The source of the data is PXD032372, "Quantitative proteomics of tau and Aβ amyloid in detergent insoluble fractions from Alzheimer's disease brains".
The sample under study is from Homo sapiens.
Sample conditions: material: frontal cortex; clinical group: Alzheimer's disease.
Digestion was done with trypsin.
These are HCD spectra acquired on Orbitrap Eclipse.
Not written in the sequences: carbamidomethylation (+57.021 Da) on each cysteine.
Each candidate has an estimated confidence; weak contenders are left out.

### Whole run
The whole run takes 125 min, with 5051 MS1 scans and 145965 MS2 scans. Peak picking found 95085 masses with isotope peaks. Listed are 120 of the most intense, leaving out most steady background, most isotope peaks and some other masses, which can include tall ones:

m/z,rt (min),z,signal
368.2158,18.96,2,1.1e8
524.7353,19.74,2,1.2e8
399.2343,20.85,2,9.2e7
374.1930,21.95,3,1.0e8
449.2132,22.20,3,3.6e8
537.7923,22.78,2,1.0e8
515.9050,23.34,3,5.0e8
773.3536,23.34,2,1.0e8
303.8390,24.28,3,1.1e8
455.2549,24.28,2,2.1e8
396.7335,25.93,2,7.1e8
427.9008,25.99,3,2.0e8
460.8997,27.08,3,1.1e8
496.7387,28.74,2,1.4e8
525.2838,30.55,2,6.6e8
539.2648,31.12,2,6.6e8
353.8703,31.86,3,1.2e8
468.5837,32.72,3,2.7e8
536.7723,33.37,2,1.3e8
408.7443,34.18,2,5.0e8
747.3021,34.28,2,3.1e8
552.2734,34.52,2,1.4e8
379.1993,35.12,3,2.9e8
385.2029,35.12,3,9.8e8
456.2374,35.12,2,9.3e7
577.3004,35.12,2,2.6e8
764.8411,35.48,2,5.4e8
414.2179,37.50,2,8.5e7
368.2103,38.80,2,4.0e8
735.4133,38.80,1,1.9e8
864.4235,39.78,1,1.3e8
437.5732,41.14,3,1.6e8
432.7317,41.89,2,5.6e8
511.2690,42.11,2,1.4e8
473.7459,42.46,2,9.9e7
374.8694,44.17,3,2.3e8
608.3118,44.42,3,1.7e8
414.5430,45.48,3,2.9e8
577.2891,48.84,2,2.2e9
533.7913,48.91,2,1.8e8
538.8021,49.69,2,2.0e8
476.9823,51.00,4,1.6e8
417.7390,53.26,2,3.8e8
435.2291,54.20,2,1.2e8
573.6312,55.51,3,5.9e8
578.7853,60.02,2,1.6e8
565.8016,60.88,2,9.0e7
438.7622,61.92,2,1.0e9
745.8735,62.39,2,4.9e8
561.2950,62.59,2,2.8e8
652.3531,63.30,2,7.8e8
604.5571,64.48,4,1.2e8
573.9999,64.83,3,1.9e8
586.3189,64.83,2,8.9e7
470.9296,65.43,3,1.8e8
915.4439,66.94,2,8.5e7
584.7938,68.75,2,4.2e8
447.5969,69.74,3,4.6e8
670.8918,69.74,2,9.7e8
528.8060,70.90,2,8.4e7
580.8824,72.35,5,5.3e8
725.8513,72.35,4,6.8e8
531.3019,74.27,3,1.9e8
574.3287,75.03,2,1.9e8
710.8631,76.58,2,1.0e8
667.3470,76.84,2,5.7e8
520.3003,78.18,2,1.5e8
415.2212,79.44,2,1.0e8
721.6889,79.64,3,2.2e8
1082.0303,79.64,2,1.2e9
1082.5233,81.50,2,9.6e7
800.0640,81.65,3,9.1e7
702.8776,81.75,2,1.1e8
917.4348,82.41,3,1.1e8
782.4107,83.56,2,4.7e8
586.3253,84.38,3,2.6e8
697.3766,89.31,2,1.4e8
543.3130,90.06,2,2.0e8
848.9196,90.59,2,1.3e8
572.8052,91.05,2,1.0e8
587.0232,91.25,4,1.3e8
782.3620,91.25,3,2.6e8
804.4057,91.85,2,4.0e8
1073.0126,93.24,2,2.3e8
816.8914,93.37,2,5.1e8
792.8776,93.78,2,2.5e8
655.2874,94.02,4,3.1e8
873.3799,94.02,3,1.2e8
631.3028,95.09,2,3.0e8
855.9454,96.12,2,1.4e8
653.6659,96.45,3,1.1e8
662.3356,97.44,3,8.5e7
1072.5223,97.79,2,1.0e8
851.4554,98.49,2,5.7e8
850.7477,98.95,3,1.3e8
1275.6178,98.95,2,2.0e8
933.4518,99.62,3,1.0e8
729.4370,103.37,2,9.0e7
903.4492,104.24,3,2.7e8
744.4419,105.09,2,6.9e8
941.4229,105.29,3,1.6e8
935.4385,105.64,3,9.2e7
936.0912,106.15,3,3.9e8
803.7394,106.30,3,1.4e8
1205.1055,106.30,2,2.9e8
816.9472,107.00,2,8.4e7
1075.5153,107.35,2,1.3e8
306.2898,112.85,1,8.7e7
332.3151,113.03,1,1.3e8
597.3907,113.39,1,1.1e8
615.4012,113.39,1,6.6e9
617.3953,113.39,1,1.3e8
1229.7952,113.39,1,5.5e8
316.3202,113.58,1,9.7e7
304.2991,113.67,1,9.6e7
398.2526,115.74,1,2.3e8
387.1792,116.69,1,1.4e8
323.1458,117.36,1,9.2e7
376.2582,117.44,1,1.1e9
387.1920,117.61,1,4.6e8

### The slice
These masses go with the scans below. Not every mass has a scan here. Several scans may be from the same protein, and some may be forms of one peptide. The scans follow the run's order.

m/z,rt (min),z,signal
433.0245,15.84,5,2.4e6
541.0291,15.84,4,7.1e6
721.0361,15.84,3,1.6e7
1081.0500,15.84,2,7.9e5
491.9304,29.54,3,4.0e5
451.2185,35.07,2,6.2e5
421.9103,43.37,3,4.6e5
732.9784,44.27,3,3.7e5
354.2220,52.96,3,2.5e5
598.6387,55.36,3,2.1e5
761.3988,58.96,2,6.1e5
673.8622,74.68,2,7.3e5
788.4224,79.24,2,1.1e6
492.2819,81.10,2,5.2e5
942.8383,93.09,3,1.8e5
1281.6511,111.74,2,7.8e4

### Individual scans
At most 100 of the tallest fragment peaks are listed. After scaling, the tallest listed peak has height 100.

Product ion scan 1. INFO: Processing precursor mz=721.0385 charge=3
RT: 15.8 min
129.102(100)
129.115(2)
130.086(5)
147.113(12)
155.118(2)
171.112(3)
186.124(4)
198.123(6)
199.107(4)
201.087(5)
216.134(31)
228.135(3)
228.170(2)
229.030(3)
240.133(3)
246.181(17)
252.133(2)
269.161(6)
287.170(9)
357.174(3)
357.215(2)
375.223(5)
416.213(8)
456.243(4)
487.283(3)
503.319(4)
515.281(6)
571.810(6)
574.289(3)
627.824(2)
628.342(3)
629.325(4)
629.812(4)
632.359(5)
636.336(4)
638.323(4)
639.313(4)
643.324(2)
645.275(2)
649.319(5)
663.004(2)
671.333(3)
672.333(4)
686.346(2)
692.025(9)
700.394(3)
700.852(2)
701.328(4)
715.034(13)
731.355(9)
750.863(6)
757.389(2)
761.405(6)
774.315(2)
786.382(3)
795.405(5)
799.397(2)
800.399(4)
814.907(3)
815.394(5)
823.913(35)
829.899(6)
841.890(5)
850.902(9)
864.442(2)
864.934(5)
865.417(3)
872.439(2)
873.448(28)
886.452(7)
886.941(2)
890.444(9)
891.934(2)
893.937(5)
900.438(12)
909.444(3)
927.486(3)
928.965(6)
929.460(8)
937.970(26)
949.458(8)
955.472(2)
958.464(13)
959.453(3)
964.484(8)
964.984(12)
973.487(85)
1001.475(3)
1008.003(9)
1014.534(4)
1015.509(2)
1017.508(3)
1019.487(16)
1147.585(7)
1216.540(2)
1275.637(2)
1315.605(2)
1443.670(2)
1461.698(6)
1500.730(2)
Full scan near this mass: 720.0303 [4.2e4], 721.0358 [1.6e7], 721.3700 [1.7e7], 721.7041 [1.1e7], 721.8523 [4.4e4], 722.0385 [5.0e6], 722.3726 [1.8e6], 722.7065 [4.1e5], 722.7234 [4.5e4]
Fragment ions:
| m/z | ion |
|---|---|
| 147.113 | y1 |
| 375.223 | y3 |
| 503.319 | y4 |
| 632.359 | y5 |
| 761.405 | y6 |
| 815.394 | b7 |
| 959.453 | b9 |
| 700.852 | b13++ |
| 829.899 | b15++ |
| 893.937 | b16++ |
| 1008.003 | b18++ |
| 129.102 | y1-H2O |
| 130.086 | y1-NH3 |
| 357.215 | y3-H2O |
| 715.034 | prec-H2O+++ |
Sequences that fit:
1. QLQESQTSGDVKVEEKLDK (0.90)

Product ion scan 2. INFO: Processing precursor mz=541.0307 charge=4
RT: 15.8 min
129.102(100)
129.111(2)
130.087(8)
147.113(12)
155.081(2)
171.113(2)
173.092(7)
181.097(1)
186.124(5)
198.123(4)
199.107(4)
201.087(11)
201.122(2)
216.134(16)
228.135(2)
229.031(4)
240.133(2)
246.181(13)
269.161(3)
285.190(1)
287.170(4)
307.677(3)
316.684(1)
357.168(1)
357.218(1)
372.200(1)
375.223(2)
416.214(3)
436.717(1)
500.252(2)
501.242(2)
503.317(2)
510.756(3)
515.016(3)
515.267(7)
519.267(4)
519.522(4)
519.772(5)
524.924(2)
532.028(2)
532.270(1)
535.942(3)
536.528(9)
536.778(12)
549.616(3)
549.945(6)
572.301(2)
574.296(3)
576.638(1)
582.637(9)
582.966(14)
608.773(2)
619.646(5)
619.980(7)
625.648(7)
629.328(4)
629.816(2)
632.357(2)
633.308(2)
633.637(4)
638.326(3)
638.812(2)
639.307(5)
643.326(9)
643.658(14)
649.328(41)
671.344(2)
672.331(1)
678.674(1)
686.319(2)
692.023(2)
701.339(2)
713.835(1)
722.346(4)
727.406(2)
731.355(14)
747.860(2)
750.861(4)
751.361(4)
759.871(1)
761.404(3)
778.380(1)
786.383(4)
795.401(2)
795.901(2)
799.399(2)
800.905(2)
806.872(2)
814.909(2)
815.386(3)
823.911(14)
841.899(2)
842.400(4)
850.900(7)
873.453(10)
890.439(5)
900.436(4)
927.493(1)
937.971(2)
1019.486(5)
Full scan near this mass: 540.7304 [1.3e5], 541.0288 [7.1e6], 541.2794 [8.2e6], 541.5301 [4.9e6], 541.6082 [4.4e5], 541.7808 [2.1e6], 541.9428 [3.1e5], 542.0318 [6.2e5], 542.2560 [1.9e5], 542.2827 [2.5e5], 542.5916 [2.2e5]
Same neutral mass as scan 1, at another charge and at about the same time. The peaks in common include scan 1's b7, y1, y3, y4, y5 and y6.
Fragment ions:
| m/z | ion |
|---|---|
| 147.113 | y1 |
| 375.223 | y3 |
| 503.317 | y4 |
| 632.357 | y5 |
| 316.684 | y5++ |
| 761.404 | y6 |
| 815.386 | b7 |
| 672.331 | b18+++ |
| 129.102 | y1-H2O |
| 130.087 | y1-NH3 |
| 357.218 | y3-H2O |
| 307.677 | y5-H2O++ |
| 372.200 | y6-H2O++ |
| 536.528 | prec-H2O++++ |
| 536.778 | prec-NH3++++ |
Sequences that fit:
1. QLQESQTSGDVKVEEKLDK (0.90)

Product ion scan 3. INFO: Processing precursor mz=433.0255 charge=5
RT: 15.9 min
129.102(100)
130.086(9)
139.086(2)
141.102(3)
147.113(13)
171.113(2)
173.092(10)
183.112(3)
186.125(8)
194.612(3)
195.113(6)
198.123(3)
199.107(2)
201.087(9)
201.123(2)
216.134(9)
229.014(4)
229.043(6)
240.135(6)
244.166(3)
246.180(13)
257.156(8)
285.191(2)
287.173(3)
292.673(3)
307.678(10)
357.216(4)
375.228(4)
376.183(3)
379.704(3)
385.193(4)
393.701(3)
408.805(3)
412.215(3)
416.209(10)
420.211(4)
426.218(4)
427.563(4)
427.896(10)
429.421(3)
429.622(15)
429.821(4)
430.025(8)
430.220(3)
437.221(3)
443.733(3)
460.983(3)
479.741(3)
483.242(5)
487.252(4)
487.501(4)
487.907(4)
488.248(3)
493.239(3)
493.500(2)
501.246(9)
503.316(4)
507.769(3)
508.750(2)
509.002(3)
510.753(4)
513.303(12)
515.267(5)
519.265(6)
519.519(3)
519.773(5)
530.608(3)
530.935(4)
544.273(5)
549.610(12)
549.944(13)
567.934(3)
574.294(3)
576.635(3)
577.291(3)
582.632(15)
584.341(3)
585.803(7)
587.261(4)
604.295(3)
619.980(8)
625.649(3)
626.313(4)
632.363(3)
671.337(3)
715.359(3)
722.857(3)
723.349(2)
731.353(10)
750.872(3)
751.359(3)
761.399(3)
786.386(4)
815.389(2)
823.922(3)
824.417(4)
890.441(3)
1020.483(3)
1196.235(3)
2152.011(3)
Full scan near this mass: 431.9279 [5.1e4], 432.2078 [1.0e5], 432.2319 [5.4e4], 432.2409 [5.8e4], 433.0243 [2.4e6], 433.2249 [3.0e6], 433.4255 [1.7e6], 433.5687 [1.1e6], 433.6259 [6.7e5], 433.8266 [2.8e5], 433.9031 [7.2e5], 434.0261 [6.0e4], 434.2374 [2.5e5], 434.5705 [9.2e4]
The same neutral mass as scan 1, at another charge and at about the same time. Shared peaks include that scan's b7, y1, y3, y4, y5 and y6.
Fragment ions:
| m/z | ion |
|---|---|
| 147.113 | y1 |
| 375.228 | y3 |
| 503.316 | y4 |
| 632.363 | y5 |
| 761.399 | y6 |
| 815.389 | b7 |
| 129.102 | y1-H2O |
| 130.086 | y1-NH3 |
| 357.216 | y3-H2O |
| 307.678 | y5-H2O++ |
| 429.421 | prec-H2O^5 |
| 429.622 | prec-NH3^5 |
| 429.821 | prec-NH3^5 isotope |
| 430.025 | prec-NH3^5 2nd isotope |
Sequences that fit:
1. QLQESQTSGDVKVEEKLDK (0.90)

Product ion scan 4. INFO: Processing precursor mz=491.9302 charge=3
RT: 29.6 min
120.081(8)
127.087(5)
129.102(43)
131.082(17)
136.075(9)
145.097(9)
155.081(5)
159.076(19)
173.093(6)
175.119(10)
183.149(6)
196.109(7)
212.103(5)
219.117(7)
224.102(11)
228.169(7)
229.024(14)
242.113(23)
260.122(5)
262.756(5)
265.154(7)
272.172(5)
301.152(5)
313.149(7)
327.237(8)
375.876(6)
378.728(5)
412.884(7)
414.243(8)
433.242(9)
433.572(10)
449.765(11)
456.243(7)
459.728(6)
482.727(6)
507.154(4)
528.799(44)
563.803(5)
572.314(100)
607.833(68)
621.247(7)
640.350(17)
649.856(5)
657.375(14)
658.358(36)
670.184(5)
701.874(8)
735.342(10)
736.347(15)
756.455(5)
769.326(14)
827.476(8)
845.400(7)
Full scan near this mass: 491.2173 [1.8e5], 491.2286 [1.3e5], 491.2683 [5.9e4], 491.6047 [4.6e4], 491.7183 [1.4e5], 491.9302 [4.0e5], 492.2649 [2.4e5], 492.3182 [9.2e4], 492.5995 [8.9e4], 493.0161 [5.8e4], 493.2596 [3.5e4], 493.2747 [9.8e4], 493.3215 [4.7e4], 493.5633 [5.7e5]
Fragment ions:
| m/z | ion |
|---|---|
| 175.119 | y1 |
| 272.172 | y2 |
| 657.375 | y6 |
| 756.455 | y7 |
| 378.728 | y7++ |
| 827.476 | y8 |
| 414.243 | y8++ |
| 449.765 | y9++ |
| 528.799 | y11++ |
| 572.314 | y12++ |
| 607.833 | y13++ |
| 658.358 | y14++ |
| 701.874 | y15++ |
| 159.076 | b2 |
| 260.122 | b3 |
| 640.350 | y6-NH3 |
| 563.803 | y12-NH3++ |
| 242.113 | b3-H2O |
| 313.149 | b4-H2O |
| 131.082 | a2 |
| 145.097 | internal TA-CO |
| 155.081 | internal TA-H2O |
| 173.093 | internal TA |
| 301.152 | internal ASAA |
Sequences that fit:
1. ASTASASAAVSAARPR (0.99)

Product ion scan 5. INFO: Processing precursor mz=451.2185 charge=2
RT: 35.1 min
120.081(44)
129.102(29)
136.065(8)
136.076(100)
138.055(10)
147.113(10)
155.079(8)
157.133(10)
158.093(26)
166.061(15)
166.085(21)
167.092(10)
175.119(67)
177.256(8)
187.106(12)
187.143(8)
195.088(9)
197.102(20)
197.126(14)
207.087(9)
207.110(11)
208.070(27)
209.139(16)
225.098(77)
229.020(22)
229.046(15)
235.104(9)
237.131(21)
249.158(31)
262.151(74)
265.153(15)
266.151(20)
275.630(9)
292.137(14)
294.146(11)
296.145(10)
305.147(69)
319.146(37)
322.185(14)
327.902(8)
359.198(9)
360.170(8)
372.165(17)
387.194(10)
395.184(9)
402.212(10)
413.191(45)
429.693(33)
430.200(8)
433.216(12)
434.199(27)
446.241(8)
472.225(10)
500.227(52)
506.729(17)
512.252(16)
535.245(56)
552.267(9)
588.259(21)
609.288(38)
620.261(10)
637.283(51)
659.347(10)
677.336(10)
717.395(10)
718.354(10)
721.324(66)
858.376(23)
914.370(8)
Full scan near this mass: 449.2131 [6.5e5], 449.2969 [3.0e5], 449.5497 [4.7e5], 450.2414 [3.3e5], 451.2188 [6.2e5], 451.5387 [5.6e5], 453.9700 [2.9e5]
Fragment ions:
| m/z | ion |
|---|---|
| 166.085 | y1 |
| 265.153 | y2 |
| 402.212 | y3 |
| 677.336 | y5 |
| 225.098 | b2 |
| 372.165 | b3 |
| 500.227 | b4 |
| 637.283 | b5 |
| 319.146 | b5++ |
| 207.087 | b2-H2O |
| 620.261 | b5-NH3 |
| 360.170 | b6-NH3++ |
| 197.102 | a2 |
| 609.288 | a5 |
| 413.191 | internal HFQ |
| 120.081 | imm(F) |
Sequences that fit:
1. SHFQHVF (0.95)

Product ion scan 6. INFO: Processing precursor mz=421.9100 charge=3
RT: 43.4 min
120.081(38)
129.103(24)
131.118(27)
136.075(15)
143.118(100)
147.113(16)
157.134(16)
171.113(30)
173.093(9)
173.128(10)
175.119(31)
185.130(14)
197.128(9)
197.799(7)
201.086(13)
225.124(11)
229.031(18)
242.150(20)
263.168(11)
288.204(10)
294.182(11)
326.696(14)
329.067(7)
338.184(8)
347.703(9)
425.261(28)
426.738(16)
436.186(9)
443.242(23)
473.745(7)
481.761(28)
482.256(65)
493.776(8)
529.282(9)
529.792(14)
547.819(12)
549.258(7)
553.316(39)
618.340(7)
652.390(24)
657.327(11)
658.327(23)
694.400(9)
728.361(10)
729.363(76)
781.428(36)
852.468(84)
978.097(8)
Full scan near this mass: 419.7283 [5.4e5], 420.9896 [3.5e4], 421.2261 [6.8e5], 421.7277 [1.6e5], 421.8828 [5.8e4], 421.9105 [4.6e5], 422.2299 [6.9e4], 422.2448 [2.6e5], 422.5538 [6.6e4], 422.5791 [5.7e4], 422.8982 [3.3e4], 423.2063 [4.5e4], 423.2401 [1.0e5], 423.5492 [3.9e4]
Fragment ions:
| m/z | ion |
|---|---|
| 175.119 | y1 |
| 288.204 | y2 |
| 425.261 | y3 |
| 553.316 | y4 |
| 652.390 | y5 |
| 326.696 | y5++ |
| 781.428 | y6 |
| 852.468 | y7 |
| 426.738 | y7++ |
| 171.113 | b2 |
| 481.761 | y8-H2O++ |
| 482.256 | y8-NH3++ |
| 143.118 | a2 |
| 173.093 | internal AE-CO |
| 201.086 | internal AE |
| 242.150 | internal LQ |
Sequences that fit:
1. AVLQAEVQHLR (0.99)

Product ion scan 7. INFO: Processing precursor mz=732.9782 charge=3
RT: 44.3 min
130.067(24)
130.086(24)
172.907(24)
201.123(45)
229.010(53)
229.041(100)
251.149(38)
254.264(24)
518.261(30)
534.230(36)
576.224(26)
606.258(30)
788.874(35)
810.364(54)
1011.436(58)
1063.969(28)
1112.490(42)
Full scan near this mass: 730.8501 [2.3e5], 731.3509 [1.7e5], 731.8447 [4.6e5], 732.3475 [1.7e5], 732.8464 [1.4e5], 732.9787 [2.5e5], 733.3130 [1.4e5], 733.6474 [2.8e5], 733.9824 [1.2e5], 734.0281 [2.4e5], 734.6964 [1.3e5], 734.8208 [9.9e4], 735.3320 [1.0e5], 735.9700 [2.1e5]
Fragment ions:
| m/z | ion |
|---|---|
| 518.261 | y4 |
| 810.364 | y6 |
| 1011.436 | y8 |
| 1112.490 | y9 |
| 130.086 | y1-NH3 |
| 534.230 | b5-NH3 |
Sequences that fit:
1. QDGHLWCSTTSNYEQDQK (0.60)

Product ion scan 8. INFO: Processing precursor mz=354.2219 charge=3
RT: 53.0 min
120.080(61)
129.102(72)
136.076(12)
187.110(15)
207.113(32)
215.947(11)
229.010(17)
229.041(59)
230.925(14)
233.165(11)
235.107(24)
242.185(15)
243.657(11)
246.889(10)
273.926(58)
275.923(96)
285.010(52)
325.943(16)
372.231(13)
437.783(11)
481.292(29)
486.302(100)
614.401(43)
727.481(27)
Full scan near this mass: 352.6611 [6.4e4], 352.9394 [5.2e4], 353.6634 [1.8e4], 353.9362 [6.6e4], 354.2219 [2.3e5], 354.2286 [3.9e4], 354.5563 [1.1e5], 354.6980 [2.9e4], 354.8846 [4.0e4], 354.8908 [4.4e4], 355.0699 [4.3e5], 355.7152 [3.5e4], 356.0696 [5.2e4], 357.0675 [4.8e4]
Fragment ions:
| m/z | ion |
|---|---|
| 486.302 | y4 |
| 243.657 | y4++ |
| 614.401 | y5 |
| 727.481 | y6 |
| 437.783 | y7++ |
| 481.292 | y8++ |
| 187.110 | b2 |
| 372.231 | y3-NH3 |
| 120.080 | imm(F) |
Sequences that fit:
1. VSFLKPLTR (0.99)

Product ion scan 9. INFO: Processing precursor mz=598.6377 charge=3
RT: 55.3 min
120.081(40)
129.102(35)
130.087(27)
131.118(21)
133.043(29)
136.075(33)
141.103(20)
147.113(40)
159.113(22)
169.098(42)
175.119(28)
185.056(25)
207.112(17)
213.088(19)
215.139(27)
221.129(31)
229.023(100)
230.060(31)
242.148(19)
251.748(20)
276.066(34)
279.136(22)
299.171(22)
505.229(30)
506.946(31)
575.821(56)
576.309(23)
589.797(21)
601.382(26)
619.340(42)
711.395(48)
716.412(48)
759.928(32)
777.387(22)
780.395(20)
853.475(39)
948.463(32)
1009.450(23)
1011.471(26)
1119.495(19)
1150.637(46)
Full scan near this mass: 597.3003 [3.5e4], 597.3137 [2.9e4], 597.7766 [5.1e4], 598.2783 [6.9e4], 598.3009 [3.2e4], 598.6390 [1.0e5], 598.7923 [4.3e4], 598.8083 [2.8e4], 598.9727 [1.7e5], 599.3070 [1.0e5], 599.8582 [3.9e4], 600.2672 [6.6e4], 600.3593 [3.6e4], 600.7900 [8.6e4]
Fragment ions:
| m/z | ion |
|---|---|
| 175.119 | y1 |
| 716.412 | y7 |
| 853.475 | y8 |
| 1150.637 | y11 |
| 575.821 | y11++ |
| 619.340 | y12++ |
| 711.395 | y14++ |
| 759.928 | y15++ |
| 276.066 | b2 |
| 133.043 | a1 |
Sequences that fit:
1. CDPAISPSLHAAAQISR (0.90)

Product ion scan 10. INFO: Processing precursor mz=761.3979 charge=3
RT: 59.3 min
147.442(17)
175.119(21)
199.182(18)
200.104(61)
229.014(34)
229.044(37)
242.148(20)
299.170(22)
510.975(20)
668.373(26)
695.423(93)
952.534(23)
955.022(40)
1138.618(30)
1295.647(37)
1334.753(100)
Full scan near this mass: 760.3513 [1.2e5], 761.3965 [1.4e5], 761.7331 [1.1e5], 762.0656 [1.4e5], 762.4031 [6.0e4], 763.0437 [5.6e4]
Fragment ions:
| m/z | ion |
|---|---|
| 175.119 | y1 |
| 695.423 | y6 |
| 952.534 | y8 |
| 1138.618 | y10 |
| 1334.753 | y12 |
| 955.022 | y18++ |
| 200.104 | b2 |
Sequences that fit:
1. AQSSPASATFPVSVQEPPTKPR (0.90)

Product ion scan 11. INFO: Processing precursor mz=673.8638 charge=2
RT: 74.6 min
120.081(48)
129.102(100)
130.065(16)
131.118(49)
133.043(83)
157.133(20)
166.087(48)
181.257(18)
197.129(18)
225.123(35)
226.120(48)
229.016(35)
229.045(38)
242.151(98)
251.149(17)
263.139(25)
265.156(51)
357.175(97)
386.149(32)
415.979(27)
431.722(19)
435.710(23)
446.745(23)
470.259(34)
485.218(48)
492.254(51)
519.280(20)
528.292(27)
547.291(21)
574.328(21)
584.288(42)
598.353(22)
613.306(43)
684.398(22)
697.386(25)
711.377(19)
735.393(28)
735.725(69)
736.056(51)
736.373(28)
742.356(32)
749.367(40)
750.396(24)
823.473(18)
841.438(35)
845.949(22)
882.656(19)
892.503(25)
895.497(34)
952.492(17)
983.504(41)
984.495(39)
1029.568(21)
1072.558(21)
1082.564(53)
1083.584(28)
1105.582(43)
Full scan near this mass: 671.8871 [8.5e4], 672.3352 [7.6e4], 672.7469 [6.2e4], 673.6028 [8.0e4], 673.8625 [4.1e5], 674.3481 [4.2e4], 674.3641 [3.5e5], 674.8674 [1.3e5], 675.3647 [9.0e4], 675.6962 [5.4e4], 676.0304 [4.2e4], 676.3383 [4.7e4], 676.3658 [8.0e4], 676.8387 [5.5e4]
Fragment ions:
| m/z | ion |
|---|---|
| 749.367 | y6 |
| 1105.582 | y9 |
| 242.151 | b2 |
| 357.175 | b3 |
| 470.259 | b4 |
| 598.353 | b5 |
| 129.102 | y1-H2O |
| 225.123 | b2-NH3 |
Sequences that fit:
1. LQDIKEKETDK (0.90)

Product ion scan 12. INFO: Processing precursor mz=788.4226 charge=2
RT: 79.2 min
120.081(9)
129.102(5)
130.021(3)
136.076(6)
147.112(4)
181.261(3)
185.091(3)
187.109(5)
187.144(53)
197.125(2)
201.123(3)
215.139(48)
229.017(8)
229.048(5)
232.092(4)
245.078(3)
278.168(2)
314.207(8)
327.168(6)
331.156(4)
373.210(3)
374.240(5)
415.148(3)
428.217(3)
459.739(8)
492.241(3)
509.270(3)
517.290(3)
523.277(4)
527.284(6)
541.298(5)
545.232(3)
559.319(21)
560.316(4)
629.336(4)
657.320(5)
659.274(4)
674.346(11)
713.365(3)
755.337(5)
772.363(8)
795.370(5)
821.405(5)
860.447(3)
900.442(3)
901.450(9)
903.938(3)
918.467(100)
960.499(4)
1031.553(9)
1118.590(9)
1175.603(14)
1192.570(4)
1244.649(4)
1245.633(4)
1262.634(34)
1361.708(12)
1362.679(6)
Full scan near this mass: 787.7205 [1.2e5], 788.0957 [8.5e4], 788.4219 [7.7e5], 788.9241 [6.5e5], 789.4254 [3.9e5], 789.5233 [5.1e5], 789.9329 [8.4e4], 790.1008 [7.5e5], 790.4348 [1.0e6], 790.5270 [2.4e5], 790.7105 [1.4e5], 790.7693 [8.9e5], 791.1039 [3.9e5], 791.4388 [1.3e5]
Fragment ions:
| m/z | ion |
|---|---|
| 147.112 | y1 |
| 374.240 | y3 |
| 559.319 | y5 |
| 674.346 | y6 |
| 821.405 | y7 |
| 918.467 | y8 |
| 459.739 | y8++ |
| 1031.553 | y9 |
| 1118.590 | y10 |
| 1175.603 | y11 |
| 1262.634 | y12 |
| 1361.708 | y13 |
| 215.139 | b2 |
| 314.207 | b3 |
| 129.102 | y1-H2O |
| 657.320 | y6-NH3 |
| 901.450 | y8-NH3 |
| 197.125 | b2-H2O |
| 527.284 | b6-H2O |
| 187.144 | a2 |
| 187.109 | internal VS |
| 201.123 | internal SL |
| 232.092 | internal SGS |
| 545.232 | internal PFDGQ |
| 659.274 | internal PFDGQN |
| 120.081 | imm(F) |
Sequences that fit:
1. TLVSGSLPFDGQNLK (0.99)

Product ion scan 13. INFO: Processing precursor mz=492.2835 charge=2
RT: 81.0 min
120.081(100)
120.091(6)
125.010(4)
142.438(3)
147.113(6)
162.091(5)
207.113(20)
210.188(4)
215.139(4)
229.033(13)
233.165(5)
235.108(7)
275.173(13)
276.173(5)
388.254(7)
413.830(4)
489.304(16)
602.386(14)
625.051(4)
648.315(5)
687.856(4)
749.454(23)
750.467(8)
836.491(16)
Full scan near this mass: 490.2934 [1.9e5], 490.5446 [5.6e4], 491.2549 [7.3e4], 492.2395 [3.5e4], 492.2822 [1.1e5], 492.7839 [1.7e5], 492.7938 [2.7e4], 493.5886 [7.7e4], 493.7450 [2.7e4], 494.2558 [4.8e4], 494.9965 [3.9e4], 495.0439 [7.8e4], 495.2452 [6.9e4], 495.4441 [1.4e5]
Fragment ions:
| m/z | ion |
|---|---|
| 147.113 | y1 |
| 275.173 | y3 |
| 388.254 | y4 |
| 489.304 | y5 |
| 602.386 | y6 |
| 749.454 | y7 |
| 836.491 | y8 |
| 235.108 | b2 |
| 207.113 | a2 |
| 215.139 | internal IT |
| 120.081 | imm(F) |
Sequences that fit:
1. FSFITLGAK (0.99)

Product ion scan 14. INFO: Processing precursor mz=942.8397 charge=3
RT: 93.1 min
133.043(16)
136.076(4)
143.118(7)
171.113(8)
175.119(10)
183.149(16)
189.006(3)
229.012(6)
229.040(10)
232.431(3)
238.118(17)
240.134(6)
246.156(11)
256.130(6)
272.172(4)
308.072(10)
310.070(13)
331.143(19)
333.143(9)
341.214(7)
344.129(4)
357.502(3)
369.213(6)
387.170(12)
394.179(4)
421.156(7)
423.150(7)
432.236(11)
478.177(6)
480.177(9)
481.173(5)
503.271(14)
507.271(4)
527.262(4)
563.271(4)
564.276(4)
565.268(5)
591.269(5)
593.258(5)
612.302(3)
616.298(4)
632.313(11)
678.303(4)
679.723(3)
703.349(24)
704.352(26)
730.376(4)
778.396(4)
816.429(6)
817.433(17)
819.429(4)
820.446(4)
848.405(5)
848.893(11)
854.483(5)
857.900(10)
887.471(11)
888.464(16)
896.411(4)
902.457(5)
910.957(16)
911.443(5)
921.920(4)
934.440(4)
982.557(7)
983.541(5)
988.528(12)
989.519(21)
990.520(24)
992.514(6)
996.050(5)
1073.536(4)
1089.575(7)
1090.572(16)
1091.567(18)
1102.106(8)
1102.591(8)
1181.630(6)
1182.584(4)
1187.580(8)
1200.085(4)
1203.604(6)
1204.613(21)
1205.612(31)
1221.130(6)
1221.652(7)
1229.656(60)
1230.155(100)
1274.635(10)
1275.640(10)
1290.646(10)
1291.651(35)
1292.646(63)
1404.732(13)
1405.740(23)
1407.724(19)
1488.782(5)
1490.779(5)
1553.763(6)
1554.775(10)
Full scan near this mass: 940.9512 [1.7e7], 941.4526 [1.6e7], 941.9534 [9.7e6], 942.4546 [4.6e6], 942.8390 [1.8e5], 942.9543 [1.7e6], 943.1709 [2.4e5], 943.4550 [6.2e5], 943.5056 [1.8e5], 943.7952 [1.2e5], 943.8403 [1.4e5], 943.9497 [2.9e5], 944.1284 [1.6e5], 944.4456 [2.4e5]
Fragment ions:
| m/z | ion |
|---|---|
| 175.119 | y1 |
| 272.172 | y2 |
| 854.483 | y8 |
| 996.050 | y17++ |
| 1102.106 | y19++ |
| 1229.656 | y22++ |
| 256.130 | b3 |
| 369.213 | b4 |
| 992.514 | b10 |
| 1221.130 | y22-NH3++ |
| 238.118 | b3-H2O |
| 133.043 | imm(C(cam)) |
| 1230.155 | y22++ isotope |
Sequences that fit:
1. ASPIPGTPDRLPCQQLLQQAQAAIPR (0.90)

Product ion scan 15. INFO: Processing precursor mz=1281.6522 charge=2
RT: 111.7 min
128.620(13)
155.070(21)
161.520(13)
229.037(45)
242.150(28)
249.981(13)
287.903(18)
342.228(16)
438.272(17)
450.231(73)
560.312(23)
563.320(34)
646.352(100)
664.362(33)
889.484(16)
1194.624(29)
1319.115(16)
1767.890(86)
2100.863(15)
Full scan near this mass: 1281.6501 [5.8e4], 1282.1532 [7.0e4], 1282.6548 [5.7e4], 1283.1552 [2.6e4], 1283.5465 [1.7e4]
Fragment ions:
| m/z | ion |
|---|---|
| 560.312 | y4 |
| 889.484 | y7 |
| 1194.624 | y10 |
| 1767.890 | y15 |
| 450.231 | b4 |
| 563.320 | b5 |
| 664.362 | b6 |
| 646.352 | b6-H2O |
| 242.150 | internal IQ |
Sequences that fit:
1. (pyro)-QPIQITMPFTDIGTFETVWQVK (0.90)

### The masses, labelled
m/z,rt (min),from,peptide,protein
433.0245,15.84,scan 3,QLQESQTSGDVKVEEKLDK,DST
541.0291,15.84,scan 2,QLQESQTSGDVKVEEKLDK,DST
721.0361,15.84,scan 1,QLQESQTSGDVKVEEKLDK,DST
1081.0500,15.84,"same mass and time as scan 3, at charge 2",QLQESQTSGDVKVEEKLDK,DST
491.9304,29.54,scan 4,ASTASASAAVSAARPR,MARK2
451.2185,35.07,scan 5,SHFQHVF,SIPA1L2 (or a close relative)
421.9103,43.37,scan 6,AVLQAEVQHLR,SIPA1L2
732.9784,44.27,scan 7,QDGHLWCSTTSNYEQDQK (uncertain),"FN1, if the peptide is right"
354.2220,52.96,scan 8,VSFLKPLTR,ELFN2
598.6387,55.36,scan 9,CDPAISPSLHAAAQISR,SIPA1L2
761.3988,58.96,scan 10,AQSSPASATFPVSVQEPPTKPR,HDAC4
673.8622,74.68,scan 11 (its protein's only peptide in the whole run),LQDIKEKETDK,SMCO3 (rests on one peptide)
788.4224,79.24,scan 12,TLVSGSLPFDGQNLK,MARK2 (or a close relative)
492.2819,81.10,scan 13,FSFITLGAK,SIPA1L2
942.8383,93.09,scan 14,ASPIPGTPDRLPCQQLLQQAQAAIPR,SIPA1L2
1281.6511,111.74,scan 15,(pyro)-QPIQITMPFTDIGTFETVWQVK,CNRIP1

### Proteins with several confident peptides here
- Scans 4 and 12: 2 peptides of Serine/threonine-protein kinase MARK2 (MARK2, Q7KZI7). These scans cover residues 242-256 and 513-528 of its 788 residues. 1 of the peptides could also come from a close relative.
- Scans 5, 6, 9, 13 and 14: 5 peptides of Signal-induced proliferation-associated 1-like protein 2 (SIPA1L2, Q9P2F8). These scans cover residues 236-252, 726-732, 828-836, 1080-1105 and 1680-1690 of its 1722 residues. 1 of the peptides could also come from a close relative.